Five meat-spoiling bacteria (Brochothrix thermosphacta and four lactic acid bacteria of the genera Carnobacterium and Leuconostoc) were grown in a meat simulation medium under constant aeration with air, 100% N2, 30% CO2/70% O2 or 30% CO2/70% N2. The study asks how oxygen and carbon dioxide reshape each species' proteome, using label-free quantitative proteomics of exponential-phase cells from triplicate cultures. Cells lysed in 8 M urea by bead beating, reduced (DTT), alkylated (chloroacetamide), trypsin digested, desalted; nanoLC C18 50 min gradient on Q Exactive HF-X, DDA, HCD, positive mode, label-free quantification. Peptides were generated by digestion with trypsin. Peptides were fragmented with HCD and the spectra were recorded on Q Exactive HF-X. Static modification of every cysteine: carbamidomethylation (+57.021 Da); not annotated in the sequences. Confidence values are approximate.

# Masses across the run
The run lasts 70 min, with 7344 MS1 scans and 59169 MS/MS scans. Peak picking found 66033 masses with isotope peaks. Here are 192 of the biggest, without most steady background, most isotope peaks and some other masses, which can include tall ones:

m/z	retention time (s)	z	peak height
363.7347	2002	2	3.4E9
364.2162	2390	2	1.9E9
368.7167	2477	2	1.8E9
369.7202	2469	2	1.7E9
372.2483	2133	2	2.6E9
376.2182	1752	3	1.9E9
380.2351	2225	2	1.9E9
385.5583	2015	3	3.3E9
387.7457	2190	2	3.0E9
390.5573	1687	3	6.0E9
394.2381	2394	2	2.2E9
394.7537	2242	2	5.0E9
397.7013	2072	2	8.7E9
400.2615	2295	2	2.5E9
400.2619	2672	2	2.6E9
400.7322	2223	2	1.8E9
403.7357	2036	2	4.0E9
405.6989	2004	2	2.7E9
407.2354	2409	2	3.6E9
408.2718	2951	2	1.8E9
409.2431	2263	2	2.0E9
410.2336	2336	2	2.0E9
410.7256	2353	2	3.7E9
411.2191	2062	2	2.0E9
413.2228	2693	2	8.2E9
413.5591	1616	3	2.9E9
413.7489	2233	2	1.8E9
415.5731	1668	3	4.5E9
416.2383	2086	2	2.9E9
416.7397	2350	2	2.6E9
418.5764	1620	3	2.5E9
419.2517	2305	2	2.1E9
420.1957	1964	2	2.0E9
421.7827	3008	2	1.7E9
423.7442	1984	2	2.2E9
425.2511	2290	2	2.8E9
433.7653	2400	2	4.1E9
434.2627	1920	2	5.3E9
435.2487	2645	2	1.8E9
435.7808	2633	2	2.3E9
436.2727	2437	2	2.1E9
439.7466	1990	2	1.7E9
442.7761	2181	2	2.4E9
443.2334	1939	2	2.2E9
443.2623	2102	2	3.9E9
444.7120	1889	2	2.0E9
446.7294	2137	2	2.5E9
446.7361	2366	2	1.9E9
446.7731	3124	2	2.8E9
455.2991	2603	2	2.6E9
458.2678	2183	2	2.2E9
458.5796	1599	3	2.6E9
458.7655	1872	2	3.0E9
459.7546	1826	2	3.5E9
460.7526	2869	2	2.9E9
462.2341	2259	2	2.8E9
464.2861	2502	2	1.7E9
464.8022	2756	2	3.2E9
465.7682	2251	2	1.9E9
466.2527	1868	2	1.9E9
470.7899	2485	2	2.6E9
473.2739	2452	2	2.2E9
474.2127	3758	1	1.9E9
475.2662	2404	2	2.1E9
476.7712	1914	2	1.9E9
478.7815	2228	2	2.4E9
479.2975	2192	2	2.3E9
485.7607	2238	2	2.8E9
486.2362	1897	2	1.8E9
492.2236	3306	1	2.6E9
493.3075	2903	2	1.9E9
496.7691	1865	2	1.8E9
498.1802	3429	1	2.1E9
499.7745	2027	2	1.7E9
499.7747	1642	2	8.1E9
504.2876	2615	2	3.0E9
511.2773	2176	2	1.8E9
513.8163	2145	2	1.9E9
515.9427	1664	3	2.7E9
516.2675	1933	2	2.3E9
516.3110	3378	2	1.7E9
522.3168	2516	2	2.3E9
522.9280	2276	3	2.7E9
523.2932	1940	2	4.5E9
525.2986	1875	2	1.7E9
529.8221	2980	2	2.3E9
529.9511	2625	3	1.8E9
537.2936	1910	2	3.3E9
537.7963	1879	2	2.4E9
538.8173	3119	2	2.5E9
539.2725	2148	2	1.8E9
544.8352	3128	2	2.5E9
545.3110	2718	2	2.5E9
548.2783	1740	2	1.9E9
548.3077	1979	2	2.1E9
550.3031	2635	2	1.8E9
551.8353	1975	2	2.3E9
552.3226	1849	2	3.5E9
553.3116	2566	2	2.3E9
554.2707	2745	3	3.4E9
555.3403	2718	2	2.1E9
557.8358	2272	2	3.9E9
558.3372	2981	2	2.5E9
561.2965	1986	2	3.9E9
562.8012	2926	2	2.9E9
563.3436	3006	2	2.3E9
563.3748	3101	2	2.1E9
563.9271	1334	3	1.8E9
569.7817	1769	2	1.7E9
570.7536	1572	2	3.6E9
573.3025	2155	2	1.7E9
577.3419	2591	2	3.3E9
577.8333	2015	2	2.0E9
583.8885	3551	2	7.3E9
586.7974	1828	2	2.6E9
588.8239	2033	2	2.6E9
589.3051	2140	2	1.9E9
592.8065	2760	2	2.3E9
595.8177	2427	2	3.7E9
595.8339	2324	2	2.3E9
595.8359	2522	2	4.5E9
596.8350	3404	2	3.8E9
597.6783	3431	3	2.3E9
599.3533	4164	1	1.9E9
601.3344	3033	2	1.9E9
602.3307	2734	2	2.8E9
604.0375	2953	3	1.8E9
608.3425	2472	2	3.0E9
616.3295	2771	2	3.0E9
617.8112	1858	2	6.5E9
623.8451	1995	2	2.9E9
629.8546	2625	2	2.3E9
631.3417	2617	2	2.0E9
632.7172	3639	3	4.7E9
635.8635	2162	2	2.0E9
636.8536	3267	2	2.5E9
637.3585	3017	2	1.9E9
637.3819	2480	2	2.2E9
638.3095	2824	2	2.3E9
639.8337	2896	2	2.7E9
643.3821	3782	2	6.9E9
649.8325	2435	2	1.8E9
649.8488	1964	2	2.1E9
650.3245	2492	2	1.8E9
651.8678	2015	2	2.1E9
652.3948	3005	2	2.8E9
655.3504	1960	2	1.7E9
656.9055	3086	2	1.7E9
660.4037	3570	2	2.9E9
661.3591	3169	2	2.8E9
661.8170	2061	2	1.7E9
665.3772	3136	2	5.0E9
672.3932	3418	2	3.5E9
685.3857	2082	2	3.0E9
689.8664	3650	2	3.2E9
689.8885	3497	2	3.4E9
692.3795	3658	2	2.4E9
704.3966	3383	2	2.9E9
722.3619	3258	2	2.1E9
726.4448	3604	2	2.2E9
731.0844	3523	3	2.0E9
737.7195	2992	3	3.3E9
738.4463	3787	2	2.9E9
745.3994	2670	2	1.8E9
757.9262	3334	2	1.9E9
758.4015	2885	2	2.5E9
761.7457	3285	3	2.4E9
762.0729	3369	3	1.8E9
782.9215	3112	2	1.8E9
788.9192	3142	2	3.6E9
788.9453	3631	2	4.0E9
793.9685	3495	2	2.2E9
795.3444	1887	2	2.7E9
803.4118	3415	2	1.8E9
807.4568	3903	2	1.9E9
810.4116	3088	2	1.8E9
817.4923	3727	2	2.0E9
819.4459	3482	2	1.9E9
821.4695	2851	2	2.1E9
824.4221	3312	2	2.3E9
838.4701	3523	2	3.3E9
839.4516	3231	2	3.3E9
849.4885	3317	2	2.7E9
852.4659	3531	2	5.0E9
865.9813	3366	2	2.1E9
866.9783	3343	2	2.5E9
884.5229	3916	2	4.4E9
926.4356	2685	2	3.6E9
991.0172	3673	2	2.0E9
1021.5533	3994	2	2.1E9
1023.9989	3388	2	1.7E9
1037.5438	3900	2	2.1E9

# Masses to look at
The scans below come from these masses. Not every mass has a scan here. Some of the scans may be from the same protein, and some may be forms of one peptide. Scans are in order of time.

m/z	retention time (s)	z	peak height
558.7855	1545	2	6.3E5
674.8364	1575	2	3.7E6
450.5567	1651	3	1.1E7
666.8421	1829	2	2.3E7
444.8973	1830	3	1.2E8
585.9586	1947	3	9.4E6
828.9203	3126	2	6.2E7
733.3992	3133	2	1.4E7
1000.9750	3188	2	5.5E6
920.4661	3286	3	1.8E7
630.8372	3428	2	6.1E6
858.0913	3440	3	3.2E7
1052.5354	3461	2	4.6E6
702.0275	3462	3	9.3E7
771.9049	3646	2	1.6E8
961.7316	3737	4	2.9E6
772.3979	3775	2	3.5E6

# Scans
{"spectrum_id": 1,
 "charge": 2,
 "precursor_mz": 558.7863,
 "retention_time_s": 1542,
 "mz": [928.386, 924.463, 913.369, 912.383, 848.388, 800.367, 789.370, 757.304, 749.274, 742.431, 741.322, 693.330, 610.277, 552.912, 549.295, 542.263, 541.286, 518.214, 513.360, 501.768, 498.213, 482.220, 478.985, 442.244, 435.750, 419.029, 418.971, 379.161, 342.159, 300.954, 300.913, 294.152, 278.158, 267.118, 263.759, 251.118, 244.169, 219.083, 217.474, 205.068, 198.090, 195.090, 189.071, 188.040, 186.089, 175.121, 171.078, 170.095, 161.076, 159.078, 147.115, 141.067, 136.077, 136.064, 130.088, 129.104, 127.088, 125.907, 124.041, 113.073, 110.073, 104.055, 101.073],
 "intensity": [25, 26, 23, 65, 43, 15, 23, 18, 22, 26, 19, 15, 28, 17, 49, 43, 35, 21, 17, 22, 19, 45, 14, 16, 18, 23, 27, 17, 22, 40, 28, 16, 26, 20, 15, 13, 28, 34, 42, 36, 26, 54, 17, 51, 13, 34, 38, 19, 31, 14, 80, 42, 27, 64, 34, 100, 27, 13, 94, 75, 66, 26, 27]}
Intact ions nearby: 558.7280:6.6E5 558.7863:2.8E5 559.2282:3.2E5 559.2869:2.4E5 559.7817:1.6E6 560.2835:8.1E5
Explained peaks: no assignments
Proposed sequence: none found

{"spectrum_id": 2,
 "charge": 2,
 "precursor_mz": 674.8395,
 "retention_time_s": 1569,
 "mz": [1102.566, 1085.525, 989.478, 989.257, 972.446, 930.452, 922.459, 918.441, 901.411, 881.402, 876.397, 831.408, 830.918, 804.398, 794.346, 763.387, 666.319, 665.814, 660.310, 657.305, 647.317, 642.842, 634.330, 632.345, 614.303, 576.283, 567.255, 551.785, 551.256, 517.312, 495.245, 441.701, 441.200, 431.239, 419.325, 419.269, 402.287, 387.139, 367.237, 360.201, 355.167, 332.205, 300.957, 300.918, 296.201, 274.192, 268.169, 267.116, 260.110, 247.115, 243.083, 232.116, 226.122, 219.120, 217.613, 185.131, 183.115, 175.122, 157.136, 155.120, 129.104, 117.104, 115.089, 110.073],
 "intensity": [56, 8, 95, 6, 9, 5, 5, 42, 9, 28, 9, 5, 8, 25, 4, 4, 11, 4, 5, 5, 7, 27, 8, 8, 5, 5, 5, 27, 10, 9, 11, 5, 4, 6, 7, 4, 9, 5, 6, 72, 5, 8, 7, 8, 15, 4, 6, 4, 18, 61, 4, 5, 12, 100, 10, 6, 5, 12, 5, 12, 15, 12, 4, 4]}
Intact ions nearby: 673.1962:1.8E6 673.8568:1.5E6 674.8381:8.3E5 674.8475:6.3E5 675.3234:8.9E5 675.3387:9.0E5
Explained peaks: 175.122 is y1 +R | 274.192 is y2 +V | 402.287 is y3 +K | 517.312 is y4 +D | 632.345 is y5 +D | 804.398 is y7 +GD | 918.441 is y8 +N | 989.478 is y9 +A | 495.245 is y9++ | 1102.566 is y10 +I | 551.785 is y10++ | 247.115 is b2 +M[Oxidation]V | 360.201 is b3 +I | 431.239 is b4 +A | 901.411 is y8-NH3 | 972.446 is y9-NH3 | 183.115 is b2-CH4SO | 296.201 is b3-CH4SO | 367.237 is b4-CH4SO | 219.120 is a2 | 332.205 is a3 | 642.842 is p-CH4SO++ | 157.136 is internal IA-CO | 185.131 is internal IA
Proposed sequence: M[Oxidation]VIANGDDDKVR 99%
From: UDP-N-acetylmuramate--L-alanine ligase (murC, A0A1D2KZZ0)

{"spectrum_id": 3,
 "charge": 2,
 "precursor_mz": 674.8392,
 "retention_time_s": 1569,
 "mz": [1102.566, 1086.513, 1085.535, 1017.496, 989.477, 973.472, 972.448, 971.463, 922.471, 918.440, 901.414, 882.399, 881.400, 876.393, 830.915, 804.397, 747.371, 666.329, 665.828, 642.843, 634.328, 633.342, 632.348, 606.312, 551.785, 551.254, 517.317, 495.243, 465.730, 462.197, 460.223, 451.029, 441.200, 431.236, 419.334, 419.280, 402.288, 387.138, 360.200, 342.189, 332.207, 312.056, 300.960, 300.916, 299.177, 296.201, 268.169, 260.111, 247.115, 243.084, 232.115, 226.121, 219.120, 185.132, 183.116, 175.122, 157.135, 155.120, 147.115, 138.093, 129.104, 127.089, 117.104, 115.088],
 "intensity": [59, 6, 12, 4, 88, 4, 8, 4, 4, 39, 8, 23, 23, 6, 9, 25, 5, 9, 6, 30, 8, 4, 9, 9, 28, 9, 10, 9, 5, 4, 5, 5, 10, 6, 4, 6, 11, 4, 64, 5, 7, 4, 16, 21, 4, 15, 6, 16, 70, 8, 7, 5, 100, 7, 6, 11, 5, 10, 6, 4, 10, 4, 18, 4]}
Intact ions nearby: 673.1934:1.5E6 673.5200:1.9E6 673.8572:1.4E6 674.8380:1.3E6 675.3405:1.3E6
The same precursor as scan 2 and at about the same time. Shared peaks include that scan's y4, y5, y7, y8, y9, y9++, y10 and y10++.
Explained peaks: 175.122 is y1 +R | 402.288 is y3 +KV | 517.317 is y4 +D | 632.348 is y5 +D | 747.371 is y6 +D | 804.397 is y7 +G | 918.440 is y8 +N | 989.477 is y9 +A | 495.243 is y9++ | 1102.566 is y10 +I | 551.785 is y10++ | 247.115 is b2 +M[Oxidation]V | 360.200 is b3 +I | 431.236 is b4 +A | 901.414 is y8-NH3 | 971.463 is y9-H2O | 972.448 is y9-NH3 | 1085.535 is y10-NH3 | 183.116 is b2-CH4SO | 296.201 is b3-CH4SO | 342.189 is b3-H2O | 219.120 is a2 | 332.207 is a3 | 642.843 is p-CH4SO++ | 665.828 is p-H2O++ | 666.329 is p-NH3++ | 157.135 is internal IA-CO | 185.132 is internal IA | 299.177 is internal IAN
Proposed sequence: M[Oxidation]VIANGDDDKVR 99%
From: UDP-N-acetylmuramate--L-alanine ligase (murC, A0A1D2KZZ0)

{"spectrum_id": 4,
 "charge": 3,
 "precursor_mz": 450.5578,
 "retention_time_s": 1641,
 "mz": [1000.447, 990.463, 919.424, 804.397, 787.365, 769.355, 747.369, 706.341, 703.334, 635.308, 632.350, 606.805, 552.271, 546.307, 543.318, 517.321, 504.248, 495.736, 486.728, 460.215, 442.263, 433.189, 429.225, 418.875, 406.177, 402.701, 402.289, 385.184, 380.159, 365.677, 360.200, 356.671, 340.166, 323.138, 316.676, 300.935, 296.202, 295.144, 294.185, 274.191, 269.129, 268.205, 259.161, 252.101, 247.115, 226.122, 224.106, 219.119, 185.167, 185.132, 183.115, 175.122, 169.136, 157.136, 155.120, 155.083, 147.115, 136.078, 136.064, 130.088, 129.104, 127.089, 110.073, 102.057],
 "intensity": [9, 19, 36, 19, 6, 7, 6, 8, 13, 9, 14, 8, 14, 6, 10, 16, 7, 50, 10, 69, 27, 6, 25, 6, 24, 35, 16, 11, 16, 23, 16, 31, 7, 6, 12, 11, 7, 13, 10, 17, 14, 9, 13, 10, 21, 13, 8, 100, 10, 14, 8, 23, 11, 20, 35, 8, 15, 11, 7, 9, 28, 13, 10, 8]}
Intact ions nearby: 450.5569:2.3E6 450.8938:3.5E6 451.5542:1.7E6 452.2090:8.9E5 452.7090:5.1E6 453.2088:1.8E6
Relative to scan 2, the neutral mass is about 0.99 Da heavier. Recurring here: that scan's b2, b3, y1, y2, y3, y4, y5 and y7. Moved by the same mass, divided by the ion's charge: scan 2's y8 to 919.424, y9 to 990.463, y9++ to 495.736.
Explained peaks: 175.122 is y1 +R | 274.191 is y2 +V | 402.289 is y3 +K | 517.321 is y4 +D | 259.161 is y4++ | 632.350 is y5 +D | 316.676 is y5++ | 747.369 is y6 +D | 804.397 is y7 +G | 402.701 is y7++ | 919.424 is y8 +N[Deamidated] | 460.215 is y8++ | 990.463 is y9 +A | 495.736 is y9++ | 247.115 is b2 +M[Oxidation]V | 360.200 is b3 +I | 365.677 is y6-NH3++ | 787.365 is y7-NH3 | 486.728 is y9-H2O++ | 183.115 is b2-CH4SO | 296.202 is b3-CH4SO | 219.119 is a2 | 429.225 is p-CH4SO+++ | 157.136 is internal IA-CO | 185.132 is internal IA
Proposed sequence: M[Oxidation]VIAN[Deamidated]GDDDKVR 99%
From: UDP-N-acetylmuramate--L-alanine ligase (murC, A0A1D2KZZ0)

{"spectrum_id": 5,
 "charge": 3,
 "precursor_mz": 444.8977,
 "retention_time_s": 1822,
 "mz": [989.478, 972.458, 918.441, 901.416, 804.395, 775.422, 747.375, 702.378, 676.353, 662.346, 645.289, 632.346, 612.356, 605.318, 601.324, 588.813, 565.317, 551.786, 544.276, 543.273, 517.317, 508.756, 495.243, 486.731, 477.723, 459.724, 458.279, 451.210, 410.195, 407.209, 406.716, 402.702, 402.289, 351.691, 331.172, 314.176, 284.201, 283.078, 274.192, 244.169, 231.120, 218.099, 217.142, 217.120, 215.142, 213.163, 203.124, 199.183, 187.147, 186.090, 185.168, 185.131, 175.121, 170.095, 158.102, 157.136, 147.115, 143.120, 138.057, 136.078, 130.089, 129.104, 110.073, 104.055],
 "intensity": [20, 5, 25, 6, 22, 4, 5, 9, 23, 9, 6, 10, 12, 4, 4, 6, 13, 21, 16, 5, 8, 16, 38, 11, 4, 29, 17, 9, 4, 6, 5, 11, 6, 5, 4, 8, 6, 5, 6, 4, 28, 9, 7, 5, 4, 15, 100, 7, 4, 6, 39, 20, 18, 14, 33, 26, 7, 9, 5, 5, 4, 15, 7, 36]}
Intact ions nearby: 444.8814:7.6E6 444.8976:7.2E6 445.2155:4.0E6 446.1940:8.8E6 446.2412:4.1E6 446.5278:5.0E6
Relative to scan 3, the neutral mass is about 15.99 Da lighter. Shared peaks include scan 3's y4, y5, y6, y7, y8, y9, y9++ and y10++. Moved by the same mass: that scan's b2 to 231.120.
Explained peaks: 175.121 is y1 +R | 274.192 is y2 +V | 402.289 is y3 +K | 517.317 is y4 +D | 632.346 is y5 +D | 747.375 is y6 +D | 804.395 is y7 +G | 402.702 is y7++ | 918.441 is y8 +N | 459.724 is y8++ | 989.478 is y9 +A | 495.243 is y9++ | 551.786 is y10++ +I | 601.324 is y11++ +V | 231.120 is b2 +MV | 901.416 is y8-NH3 | 451.210 is y8-NH3++ | 972.458 is y9-NH3 | 486.731 is y9-NH3++ | 543.273 is y10-NH3++ | 203.124 is a2 | 157.136 is internal IA-CO | 185.131 is internal IA | 185.168 is internal VI-CO | 186.090 is internal AN | 213.163 is internal VI | 284.201 is internal VIA | 104.055 is immonium M
Proposed sequence: MVIANGDDDKVR 99%
From: UDP-N-acetylmuramate--L-alanine ligase (murC, A0A1D2KZZ0)

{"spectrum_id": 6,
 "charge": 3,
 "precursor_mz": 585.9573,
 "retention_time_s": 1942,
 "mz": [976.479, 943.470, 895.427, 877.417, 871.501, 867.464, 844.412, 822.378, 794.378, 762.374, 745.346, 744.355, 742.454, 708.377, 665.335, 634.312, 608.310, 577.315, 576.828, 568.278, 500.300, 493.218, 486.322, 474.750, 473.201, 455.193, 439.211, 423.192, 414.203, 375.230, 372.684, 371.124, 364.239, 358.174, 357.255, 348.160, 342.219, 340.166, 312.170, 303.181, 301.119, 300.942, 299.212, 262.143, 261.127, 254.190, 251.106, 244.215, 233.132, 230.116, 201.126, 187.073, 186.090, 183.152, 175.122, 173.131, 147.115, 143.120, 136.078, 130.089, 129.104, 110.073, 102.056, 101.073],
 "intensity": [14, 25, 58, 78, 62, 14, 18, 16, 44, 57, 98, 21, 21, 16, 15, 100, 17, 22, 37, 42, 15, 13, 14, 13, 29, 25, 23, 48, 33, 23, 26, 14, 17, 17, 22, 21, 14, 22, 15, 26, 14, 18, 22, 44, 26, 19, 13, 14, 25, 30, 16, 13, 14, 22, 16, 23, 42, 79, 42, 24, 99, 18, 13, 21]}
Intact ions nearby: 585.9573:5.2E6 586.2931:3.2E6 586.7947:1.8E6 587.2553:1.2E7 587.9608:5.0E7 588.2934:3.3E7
Explained peaks: 147.115 is y1 +K | 262.143 is y2 +D | 375.230 is y3 +I | 634.312 is y6 +GSD | 762.374 is y7 +Q | 364.239 is b3 +ILH | 608.310 is b5 +DE | 665.335 is b6 +G | 794.378 is b7 +E | 895.427 is b8 +T | 129.104 is y1-H2O | 130.089 is y1-NH3 | 745.346 is y7-NH3 | 372.684 is y7-H2O++ | 844.412 is y8-NH3 | 877.417 is b8-H2O | 439.211 is b8-H2O++ | 976.479 is b9-H2O | 101.073 is immonium Q | 102.056 is immonium E | 110.073 is immonium H
Proposed sequence: ILHDEGETVQGSDIDK 99%
From: UDP-N-acetylmuramate--L-alanine ligase (murC, A0A1D2KZZ0)

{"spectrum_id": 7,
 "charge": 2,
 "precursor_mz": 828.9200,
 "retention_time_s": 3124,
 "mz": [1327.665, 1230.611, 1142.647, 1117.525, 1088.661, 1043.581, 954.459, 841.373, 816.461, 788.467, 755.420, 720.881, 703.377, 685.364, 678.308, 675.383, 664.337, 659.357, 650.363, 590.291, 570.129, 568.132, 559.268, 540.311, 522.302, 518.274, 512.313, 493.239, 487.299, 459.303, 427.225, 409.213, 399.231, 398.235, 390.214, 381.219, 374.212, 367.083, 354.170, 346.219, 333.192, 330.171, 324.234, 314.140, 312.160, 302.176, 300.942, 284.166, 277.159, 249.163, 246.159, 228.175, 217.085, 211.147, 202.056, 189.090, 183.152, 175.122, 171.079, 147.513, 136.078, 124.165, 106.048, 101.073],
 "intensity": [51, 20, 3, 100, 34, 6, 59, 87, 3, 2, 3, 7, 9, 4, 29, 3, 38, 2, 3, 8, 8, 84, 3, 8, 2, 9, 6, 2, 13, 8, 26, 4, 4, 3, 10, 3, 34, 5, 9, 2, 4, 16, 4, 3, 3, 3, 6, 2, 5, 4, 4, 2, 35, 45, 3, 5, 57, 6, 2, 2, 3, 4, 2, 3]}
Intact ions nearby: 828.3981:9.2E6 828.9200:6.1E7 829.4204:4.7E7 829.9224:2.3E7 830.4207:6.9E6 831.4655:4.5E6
Explained peaks: 175.122 is y1 +R | 246.159 is y2 +A | 333.192 is y3 +S | 390.214 is y4 +G | 518.274 is y5 +Q | 678.308 is y6 +C | 841.373 is y7 +Y | 954.459 is y8 +I | 1117.525 is y9 +Y | 559.268 is y9++ | 1230.611 is y10 +I | 1327.665 is y11 +P | 664.337 is y11++ | 720.881 is y12++ +L | 217.085 is b2 +TD | 330.171 is b3 +L | 427.225 is b4 +P | 540.311 is b5 +I | 703.377 is b6 +Y | 816.461 is b7 +I | 312.160 is b3-H2O | 409.213 is b4-H2O | 522.302 is b5-H2O | 685.364 is b6-H2O | 189.090 is a2 | 302.176 is a3 | 399.231 is a4 | 512.313 is a5 | 675.383 is a6 | 788.467 is a7 | 183.152 is internal LP-CO | 211.147 is internal LP | 249.163 is internal IY-CO | 277.159 is internal IY | 324.234 is internal LPI | 374.212 is internal PIY | 487.299 is internal LPIY | 650.363 is internal PIYIY | 101.073 is immonium Q | 136.078 is immonium Y
Proposed sequence: TDLPIYIYCQGSAR 99%
From: Putative sulfur transferase (yqhL, A0A2X0QVP0)

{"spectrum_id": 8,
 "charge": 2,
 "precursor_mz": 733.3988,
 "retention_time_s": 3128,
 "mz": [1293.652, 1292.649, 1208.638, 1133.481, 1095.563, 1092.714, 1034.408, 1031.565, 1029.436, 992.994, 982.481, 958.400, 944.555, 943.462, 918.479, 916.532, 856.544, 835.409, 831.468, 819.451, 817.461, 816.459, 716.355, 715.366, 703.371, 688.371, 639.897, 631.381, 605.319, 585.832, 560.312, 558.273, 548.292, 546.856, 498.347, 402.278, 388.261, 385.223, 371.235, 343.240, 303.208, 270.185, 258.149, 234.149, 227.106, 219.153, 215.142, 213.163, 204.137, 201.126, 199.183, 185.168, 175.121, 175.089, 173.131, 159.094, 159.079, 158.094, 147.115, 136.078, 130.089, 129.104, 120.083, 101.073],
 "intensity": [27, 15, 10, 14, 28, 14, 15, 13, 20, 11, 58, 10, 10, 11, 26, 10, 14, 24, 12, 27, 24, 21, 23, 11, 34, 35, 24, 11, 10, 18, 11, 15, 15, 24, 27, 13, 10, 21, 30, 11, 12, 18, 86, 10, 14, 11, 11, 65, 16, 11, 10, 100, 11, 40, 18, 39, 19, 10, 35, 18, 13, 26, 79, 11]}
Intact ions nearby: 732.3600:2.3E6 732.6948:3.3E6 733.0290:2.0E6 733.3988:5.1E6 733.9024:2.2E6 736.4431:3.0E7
Explained peaks: 147.115 is y1 +K | 388.261 is y3 +IQ | 560.312 is y5 +GD | 688.371 is y7 +GA | 835.409 is y8 +M[Oxidation] | 982.481 is y9 +F | 1095.563 is y10 +L | 548.292 is y10++ | 159.079 is b2 +TG | 258.149 is b3 +V | 371.235 is b4 +L | 129.104 is y1-H2O | 130.089 is y1-NH3 | 918.479 is y9-CH4SO | 1031.565 is y10-CH4SO | 343.240 is a4 | 270.185 is internal GVL | 101.073 is immonium Q | 120.083 is immonium F
Proposed sequence: TGVLLFM[Oxidation]GAGDIQK 99%
From: UDP-N-acetylmuramate--L-alanine ligase (murC, A0A1D2KZZ0)
Probable second peptide in the scan: EEMERDENVFVLGEDVGVK [z=3] - 303.208 is y3 | 402.278 is y4 | 703.371 is y7 | 816.459 is y8

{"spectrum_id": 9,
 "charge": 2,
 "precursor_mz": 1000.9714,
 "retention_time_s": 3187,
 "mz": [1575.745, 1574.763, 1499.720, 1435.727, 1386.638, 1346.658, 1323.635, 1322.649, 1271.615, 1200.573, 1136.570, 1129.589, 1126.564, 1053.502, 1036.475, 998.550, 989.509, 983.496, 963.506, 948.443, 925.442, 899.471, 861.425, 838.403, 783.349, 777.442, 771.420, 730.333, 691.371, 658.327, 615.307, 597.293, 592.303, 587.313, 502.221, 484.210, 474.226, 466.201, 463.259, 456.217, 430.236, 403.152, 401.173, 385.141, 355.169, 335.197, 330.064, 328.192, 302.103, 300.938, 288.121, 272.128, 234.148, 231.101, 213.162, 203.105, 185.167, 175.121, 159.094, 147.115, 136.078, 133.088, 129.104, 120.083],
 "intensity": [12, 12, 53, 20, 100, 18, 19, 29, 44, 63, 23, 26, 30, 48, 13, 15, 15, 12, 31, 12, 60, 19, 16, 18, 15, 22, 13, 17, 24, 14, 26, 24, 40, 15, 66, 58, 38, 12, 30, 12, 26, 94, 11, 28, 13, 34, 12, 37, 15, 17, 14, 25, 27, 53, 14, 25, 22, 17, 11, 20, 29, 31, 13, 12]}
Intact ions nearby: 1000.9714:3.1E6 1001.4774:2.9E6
Explained peaks: 147.115 is y1 +K | 234.148 is y2 +S | 335.197 is y3 +T | 463.259 is y4 +Q | 592.303 is y5 +E | 691.371 is y6 +V | 838.403 is y7 +M[Oxidation] | 925.442 is y8 +S | 1053.502 is y9 +Q | 1200.573 is y10 +F | 1271.615 is y11 +A | 1386.638 is y12 +D | 1499.720 is y13 +I | 231.101 is b2 +TE | 288.121 is b3 +G | 403.152 is b4 +D | 502.221 is b5 +V | 615.307 is b6 +I | 730.333 is b7 +D | 948.443 is b9 +AF | 129.104 is y1-H2O | 989.509 is y9-CH4SO | 1036.475 is y9-NH3 | 1136.570 is y10-CH4SO | 1322.649 is y12-CH4SO | 1435.727 is y13-CH4SO | 385.141 is b4-H2O | 484.210 is b5-H2O | 597.293 is b6-H2O | 203.105 is a2 | 474.226 is a5 | 587.313 is a6 | 185.167 is internal VI-CO | 213.162 is internal VI | 272.128 is internal GDV | 302.103 is internal EGD | 328.192 is internal DVI | 401.173 is internal EGDV | 120.083 is immonium F
Proposed sequence: TEGDVIDAFQSM[Oxidation]VEQTSK 99%
From: UDP-N-acetylmuramate--L-alanine ligase (murC, A0A1D2KZZ0)

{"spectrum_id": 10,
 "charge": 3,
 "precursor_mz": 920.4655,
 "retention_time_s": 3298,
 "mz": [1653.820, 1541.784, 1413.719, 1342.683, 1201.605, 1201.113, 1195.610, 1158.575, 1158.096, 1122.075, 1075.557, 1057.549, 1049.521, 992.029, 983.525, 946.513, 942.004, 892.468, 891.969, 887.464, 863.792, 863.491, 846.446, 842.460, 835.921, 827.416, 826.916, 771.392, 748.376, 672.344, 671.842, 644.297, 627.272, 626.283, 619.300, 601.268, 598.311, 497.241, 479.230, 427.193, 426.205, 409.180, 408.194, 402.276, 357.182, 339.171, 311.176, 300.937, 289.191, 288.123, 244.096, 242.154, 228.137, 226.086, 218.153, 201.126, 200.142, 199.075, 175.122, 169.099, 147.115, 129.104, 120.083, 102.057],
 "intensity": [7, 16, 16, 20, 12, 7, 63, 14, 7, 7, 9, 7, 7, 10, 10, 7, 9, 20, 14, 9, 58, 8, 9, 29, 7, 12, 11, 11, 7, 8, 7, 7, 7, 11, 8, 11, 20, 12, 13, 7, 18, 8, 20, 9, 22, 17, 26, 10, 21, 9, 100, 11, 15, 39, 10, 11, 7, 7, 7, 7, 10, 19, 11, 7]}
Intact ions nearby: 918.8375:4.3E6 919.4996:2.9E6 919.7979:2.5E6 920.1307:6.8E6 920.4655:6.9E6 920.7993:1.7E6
Explained peaks: 147.115 is y1 +K | 218.153 is y2 +A | 289.191 is y3 +A | 402.276 is y4 +I | 983.525 is y9 | 1195.610 is y11 +PD | 598.311 is y11++ | 1342.683 is y12 +F | 671.842 is y12++ | 1413.719 is y13 +A | 1541.784 is y15 +GA | 771.392 is y15++ | 891.969 is y17++ +IQ | 992.029 is y19++ +TV | 1057.549 is y20++ +M | 1122.075 is y21++ +E | 1201.113 is y23++ +SA | 244.096 is b2 +EN | 357.182 is b3 +I | 644.297 is b6 +SAE | 129.104 is y1-H2O | 200.142 is y2-H2O | 201.126 is y2-NH3 | 826.916 is y16-NH3++ | 226.086 is b2-H2O | 339.171 is b3-H2O | 426.205 is b4-H2O | 427.193 is b4-NH3 | 497.241 is b5-H2O | 626.283 is b6-H2O | 627.272 is b6-NH3 | 102.057 is a1 | 228.137 is internal NI | 242.154 is internal IQ | 288.123 is internal SAE | 120.083 is immonium F | 672.344 is y12++ M+1 | 827.416 is y16-NH3++ M+1 | 892.468 is y17++ M+1 | 1201.605 is y23++ M+1
Proposed sequence: ENISAEMTVIQGAAFPDSHEEVIAAK picked at isotope +2 99%
From: UDP-N-acetylmuramate--L-alanine ligase (murC, A0A1D2KZZ0)

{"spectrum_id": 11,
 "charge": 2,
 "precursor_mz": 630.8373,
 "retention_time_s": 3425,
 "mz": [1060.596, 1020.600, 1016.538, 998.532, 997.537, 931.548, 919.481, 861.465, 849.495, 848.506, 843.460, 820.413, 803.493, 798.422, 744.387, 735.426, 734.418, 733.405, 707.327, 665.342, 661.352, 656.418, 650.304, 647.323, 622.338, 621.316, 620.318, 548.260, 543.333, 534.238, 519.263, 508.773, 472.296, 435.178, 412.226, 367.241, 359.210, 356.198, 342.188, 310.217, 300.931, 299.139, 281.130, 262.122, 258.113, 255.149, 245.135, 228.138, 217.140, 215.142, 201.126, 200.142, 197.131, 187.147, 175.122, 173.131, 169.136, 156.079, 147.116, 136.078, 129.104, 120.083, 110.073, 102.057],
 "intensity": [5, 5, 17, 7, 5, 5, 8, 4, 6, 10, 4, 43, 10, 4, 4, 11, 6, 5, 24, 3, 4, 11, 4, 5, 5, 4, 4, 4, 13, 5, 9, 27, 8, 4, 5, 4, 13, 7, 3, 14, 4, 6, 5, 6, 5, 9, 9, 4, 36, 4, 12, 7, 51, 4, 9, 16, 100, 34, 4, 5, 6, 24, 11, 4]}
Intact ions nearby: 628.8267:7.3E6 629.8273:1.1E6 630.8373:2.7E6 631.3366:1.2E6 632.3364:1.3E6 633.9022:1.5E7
Explained peaks: 156.079 is y1 +H | 255.149 is y2 +V | 356.198 is y3 +T | 519.263 is y4 +Y | 650.304 is y5 +M | 707.327 is y6 +G | 820.413 is y7 +L | 919.481 is y8 +V | 1016.538 is y9 +P | 508.773 is y9++ | 245.135 is b2 +LM | 342.188 is b3 +P | 998.532 is y9-H2O | 217.140 is a2 | 310.217 is internal PVL | 367.241 is internal PVLG | 110.073 is immonium H | 136.078 is immonium Y
Proposed sequence: LMPVLGMYTVH 99%
From: Acetaldehyde dehydrogenase (BTBSAS_20015, A0A1D2LUF8)

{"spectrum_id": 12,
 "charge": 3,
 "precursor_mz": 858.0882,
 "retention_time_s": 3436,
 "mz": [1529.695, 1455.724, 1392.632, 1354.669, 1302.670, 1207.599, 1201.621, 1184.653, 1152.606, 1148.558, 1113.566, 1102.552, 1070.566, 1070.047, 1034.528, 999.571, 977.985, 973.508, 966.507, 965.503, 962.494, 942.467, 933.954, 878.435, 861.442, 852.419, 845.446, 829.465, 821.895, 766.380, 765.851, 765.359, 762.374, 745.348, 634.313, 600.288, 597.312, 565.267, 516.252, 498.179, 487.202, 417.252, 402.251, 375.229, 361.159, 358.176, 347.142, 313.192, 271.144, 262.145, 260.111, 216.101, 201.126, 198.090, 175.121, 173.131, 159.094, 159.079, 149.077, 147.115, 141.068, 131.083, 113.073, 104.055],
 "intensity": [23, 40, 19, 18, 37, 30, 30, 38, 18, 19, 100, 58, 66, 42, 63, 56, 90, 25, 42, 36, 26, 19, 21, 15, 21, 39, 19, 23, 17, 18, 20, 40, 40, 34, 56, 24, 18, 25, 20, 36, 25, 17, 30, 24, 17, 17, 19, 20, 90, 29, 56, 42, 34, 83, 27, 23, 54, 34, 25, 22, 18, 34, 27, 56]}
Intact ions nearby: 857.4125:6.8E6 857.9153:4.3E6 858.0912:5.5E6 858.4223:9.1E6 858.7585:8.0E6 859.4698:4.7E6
Relative to scan 6, the neutral mass is about 816.39 Da heavier. Shared peaks include scan 6's y1, y2, y3, y6 and y7.
Explained peaks: 147.115 is y1 +K | 262.145 is y2 +D | 375.229 is y3 +I | 634.313 is y6 +GSD | 762.374 is y7 +Q | 861.442 is y8 +V | 962.494 is y9 +T | 1148.558 is y11 +GE | 1392.632 is y13 +DE | 1529.695 is y14 +H | 821.895 is y15++ +L | 878.435 is y16++ +I | 942.467 is y17++ +Q | 977.985 is y18++ +A | 1034.528 is y19++ +L | 1070.047 is y20++ +A | 1113.566 is y21++ +S | 1207.599 is y23++ +GM | 159.079 is b2 +GT | 216.101 is b3 +G | 347.142 is b4 +M | 745.348 is y7-NH3 | 933.954 is y17-NH3++ | 141.068 is b2-H2O | 198.090 is b3-H2O | 487.202 is b6-H2O | 600.288 is b7-H2O | 131.083 is a2 | 852.419 is p-NH3+++ | 313.192 is internal LAQ | 104.055 is immonium M
Proposed sequence: GTGMSALAQILHDEGETVQGSDIDK 99%
From: UDP-N-acetylmuramate--L-alanine ligase (murC, A0A1D2KZZ0)
Probable second peptide in the scan: SLANFNAGLENAIGGIR [z=2] - 175.121 is y1 | 201.126 is b2 | 402.251 is y4 | 829.465 is y8 | 999.571 is y10 | 1184.653 is y12

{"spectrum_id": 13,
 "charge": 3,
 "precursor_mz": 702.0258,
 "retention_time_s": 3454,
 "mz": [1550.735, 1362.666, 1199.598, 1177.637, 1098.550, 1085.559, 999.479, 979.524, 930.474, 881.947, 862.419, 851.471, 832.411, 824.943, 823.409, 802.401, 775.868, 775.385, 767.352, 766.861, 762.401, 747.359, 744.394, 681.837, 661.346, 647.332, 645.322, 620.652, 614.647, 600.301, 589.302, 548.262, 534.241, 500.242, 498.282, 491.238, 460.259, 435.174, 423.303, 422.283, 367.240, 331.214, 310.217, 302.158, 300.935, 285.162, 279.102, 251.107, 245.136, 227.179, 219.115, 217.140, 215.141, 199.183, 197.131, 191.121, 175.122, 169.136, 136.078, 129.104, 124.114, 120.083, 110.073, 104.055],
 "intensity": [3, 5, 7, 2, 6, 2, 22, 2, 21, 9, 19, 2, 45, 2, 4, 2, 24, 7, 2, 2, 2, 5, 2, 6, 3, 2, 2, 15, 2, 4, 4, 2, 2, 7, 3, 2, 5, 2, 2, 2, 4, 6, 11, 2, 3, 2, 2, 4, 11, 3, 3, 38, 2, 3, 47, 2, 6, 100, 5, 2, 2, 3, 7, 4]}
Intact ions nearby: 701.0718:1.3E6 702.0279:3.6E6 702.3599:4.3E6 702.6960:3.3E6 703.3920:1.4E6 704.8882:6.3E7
Against scan 11, this peptide measures about 843.40 Da heavier. The peaks in common include scan 11's b2. Moved by the same mass: scan 11's y1 to 999.479 (y8 here), y2 to 1098.550 (y9 here), y3 to 1199.598 (y10 here), y4 to 1362.666 (y11 here), y6 to 1550.735 (y13 here).
Explained peaks: 175.122 is y1 +R | 331.214 is y3 +GV | 460.259 is y4 +E | 589.302 is y5 +E | 775.385 is y6 +W | 862.419 is y7 +S | 999.479 is y8 +H | 500.242 is y8++ | 1098.550 is y9 +V | 1199.598 is y10 +T | 600.301 is y10++ | 1362.666 is y11 +Y | 681.837 is y11++ | 747.359 is y12++ +M | 1550.735 is y13 +G | 775.868 is y13++ | 832.411 is y14++ +L | 881.947 is y15++ +V | 930.474 is y16++ +P | 620.652 is y16+++ | 245.136 is b2 +LM | 491.238 is y8-H2O++ | 766.861 is y13-H2O++ | 767.352 is y13-NH3++ | 823.409 is y14-H2O++ | 217.140 is a2 | 169.136 is internal PV-CO | 197.131 is internal PV | 302.158 is internal LGM | 310.217 is internal PVL | 367.240 is internal PVLG | 498.282 is internal PVLGM | 661.346 is internal PVLGMY | 104.055 is immonium M | 110.073 is immonium H | 136.078 is immonium Y
Proposed sequence: LMPVLGMYTVHSWEEGVR 99%
From: Acetaldehyde dehydrogenase (BTBSAS_20015, A0A1D2LUF8)

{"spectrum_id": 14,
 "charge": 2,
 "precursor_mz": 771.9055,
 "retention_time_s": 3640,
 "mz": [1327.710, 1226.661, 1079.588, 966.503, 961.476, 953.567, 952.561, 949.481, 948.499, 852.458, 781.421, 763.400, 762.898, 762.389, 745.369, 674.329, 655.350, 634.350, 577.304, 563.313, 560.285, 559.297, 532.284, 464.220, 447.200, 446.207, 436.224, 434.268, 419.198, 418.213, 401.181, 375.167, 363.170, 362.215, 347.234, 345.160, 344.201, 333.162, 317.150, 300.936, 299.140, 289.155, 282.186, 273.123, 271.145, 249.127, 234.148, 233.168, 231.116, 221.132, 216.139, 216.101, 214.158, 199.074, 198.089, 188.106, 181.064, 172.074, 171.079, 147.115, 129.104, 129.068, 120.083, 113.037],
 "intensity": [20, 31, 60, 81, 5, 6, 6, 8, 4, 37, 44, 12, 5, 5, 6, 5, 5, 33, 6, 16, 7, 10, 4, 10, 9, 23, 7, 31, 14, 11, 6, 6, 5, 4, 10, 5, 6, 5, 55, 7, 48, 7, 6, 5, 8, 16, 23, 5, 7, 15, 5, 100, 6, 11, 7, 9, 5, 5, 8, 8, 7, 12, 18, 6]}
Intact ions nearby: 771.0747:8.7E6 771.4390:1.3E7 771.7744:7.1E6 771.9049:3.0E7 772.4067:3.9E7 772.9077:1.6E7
Explained peaks: 147.115 is y1 +K | 234.148 is y2 +S | 347.234 is y3 +L | 434.268 is y4 +S | 563.313 is y5 +E | 634.350 is y6 +A | 781.421 is y7 +F | 852.458 is y8 +A | 966.503 is y9 +N | 1079.588 is y10 +L | 1226.661 is y11 +F | 1327.710 is y12 +T | 216.101 is b2 +TN | 317.150 is b3 +T | 464.220 is b4 +F | 577.304 is b5 +L | 762.389 is b7 +NA | 129.104 is y1-H2O | 216.139 is y2-H2O | 948.499 is y9-H2O | 949.481 is y9-NH3 | 655.350 is y12-H2O++ | 198.089 is b2-H2O | 199.074 is b2-NH3 | 299.140 is b3-H2O | 446.207 is b4-H2O | 559.297 is b5-H2O | 560.285 is b5-NH3 | 674.329 is b6-NH3 | 745.369 is b7-NH3 | 188.106 is a2 | 289.155 is a3 | 436.224 is a4 | 762.898 is p-H2O++ | 221.132 is internal TF-CO | 231.116 is internal TF-H2O | 249.127 is internal TF | 333.162 is internal NAF | 344.201 is internal TFL-H2O | 345.160 is internal NTF-H2O | 362.215 is internal TFL | 363.170 is internal NTF | 419.198 is internal AFAE | 120.083 is immonium F
Proposed sequence: TNTFLNAFAESLSK 99%
From: UDP-N-acetylmuramate--L-alanine ligase (murC, A0A1D2KZZ0)

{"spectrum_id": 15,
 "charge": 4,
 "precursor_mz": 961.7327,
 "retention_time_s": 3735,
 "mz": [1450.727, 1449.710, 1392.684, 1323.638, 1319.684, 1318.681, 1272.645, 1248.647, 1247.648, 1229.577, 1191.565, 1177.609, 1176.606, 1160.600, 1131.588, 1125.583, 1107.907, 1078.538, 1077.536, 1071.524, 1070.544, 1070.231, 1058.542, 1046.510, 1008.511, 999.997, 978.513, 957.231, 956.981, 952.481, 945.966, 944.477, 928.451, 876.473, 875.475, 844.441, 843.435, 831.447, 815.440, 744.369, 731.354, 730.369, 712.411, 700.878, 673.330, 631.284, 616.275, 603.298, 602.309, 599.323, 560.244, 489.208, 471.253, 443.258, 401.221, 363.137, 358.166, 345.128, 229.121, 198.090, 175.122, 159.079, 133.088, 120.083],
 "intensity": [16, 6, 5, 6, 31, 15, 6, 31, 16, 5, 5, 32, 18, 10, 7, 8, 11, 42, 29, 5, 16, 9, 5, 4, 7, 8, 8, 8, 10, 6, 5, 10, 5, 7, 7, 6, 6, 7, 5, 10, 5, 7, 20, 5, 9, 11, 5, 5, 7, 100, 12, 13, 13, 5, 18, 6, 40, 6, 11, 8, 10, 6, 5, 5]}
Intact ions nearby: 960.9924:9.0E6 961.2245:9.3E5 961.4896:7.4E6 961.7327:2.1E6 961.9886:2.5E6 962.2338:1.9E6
Explained peaks: 175.122 is y1 +R | 831.447 is y7 | 978.513 is y8 +F | 1125.583 is y9 +F | 1272.645 is y10 +F | 700.878 is y11++ +K | 944.477 is y16++ | 1008.511 is y17++ +Q | 1323.638 is y23++ | 928.451 is y24+++ +H | 1046.510 is y27+++ +QIL | 1107.907 is y29+++ +LA | 1131.588 is y30+++ +A | 1160.600 is y31+++ +S | 159.079 is b2 +GT | 363.137 is b4 +GM[Oxidation] | 999.997 is y17-NH3++ | 198.090 is b3-H2O | 345.128 is b4-H2O | 616.275 is b7-H2O | 1247.648 is b13-CH4SO | 956.981 is p-NH3++++ | 120.083 is immonium F | 957.231 is p-NH3++++ M+1 | 1248.647 is b13-CH4SO M+1
Proposed sequence: GTGM[Oxidation]SALAQILHDEGETVQGSDIDKFFFTQNALER picked at isotope +2 90%
From: UDP-N-acetylmuramate--L-alanine ligase (murC, A0A1D2KZZ0)

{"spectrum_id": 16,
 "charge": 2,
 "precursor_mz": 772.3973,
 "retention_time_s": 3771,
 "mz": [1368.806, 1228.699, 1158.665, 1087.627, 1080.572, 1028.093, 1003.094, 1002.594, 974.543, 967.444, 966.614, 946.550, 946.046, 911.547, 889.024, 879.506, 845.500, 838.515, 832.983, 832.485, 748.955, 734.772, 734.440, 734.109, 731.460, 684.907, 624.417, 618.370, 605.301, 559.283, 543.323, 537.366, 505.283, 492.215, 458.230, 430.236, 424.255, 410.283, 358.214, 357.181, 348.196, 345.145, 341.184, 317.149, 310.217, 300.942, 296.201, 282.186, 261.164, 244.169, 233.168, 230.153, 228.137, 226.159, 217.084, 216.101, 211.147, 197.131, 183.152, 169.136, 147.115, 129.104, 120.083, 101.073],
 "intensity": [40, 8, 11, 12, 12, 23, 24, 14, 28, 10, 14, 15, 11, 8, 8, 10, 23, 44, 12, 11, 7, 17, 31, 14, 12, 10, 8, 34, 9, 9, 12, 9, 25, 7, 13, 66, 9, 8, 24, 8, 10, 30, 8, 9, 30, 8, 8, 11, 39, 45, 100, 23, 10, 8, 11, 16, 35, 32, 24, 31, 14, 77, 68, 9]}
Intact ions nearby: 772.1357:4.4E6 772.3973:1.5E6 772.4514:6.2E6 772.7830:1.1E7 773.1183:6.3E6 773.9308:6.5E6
Explained peaks: no assignments
Proposed sequence: none found

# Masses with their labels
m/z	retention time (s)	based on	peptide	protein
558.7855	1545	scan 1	unknown	-
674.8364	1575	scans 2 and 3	M[Oxidation]VIANGDDDKVR	murC
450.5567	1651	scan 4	M[Oxidation]VIAN[Deamidated]GDDDKVR	murC
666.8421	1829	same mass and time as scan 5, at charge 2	MVIANGDDDKVR	murC
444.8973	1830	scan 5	MVIANGDDDKVR	murC
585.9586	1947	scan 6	ILHDEGETVQGSDIDK	murC
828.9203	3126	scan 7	TDLPIYIYCQGSAR	yqhL
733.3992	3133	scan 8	TGVLLFM[Oxidation]GAGDIQK	murC
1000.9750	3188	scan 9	TEGDVIDAFQSM[Oxidation]VEQTSK	murC
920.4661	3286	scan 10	ENISAEMTVIQGAAFPDSHEEVIAAK picked at isotope +2	murC
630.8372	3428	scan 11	LMPVLGMYTVH	Acetaldehyde dehydrogenase (A0A1D2LUF8)
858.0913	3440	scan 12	GTGMSALAQILHDEGETVQGSDIDK	murC
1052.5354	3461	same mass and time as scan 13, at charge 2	LMPVLGMYTVHSWEEGVR	Acetaldehyde dehydrogenase (A0A1D2LUF8)
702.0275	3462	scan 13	LMPVLGMYTVHSWEEGVR	Acetaldehyde dehydrogenase (A0A1D2LUF8)
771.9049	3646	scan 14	TNTFLNAFAESLSK	murC
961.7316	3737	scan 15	GTGM[Oxidation]SALAQILHDEGETVQGSDIDKFFFTQNALER picked at isotope +2	murC
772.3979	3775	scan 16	unknown	-

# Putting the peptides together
- Scans 2, 3, 4, 5, 6, 8, 9, 10, 12, 14 and 15: 8 peptides of UDP-N-acetylmuramate--L-alanine ligase (murC, A0A1D2KZZ0). These scans cover residues 11-45, 56-81, 181-210, 348-361 and 409-422 of its 435 residues.
- Scans 11 and 13: 2 peptides of Acetaldehyde dehydrogenase (BTBSAS_20015, A0A1D2LUF8). These scans cover residues 340-357 of its 446 residues.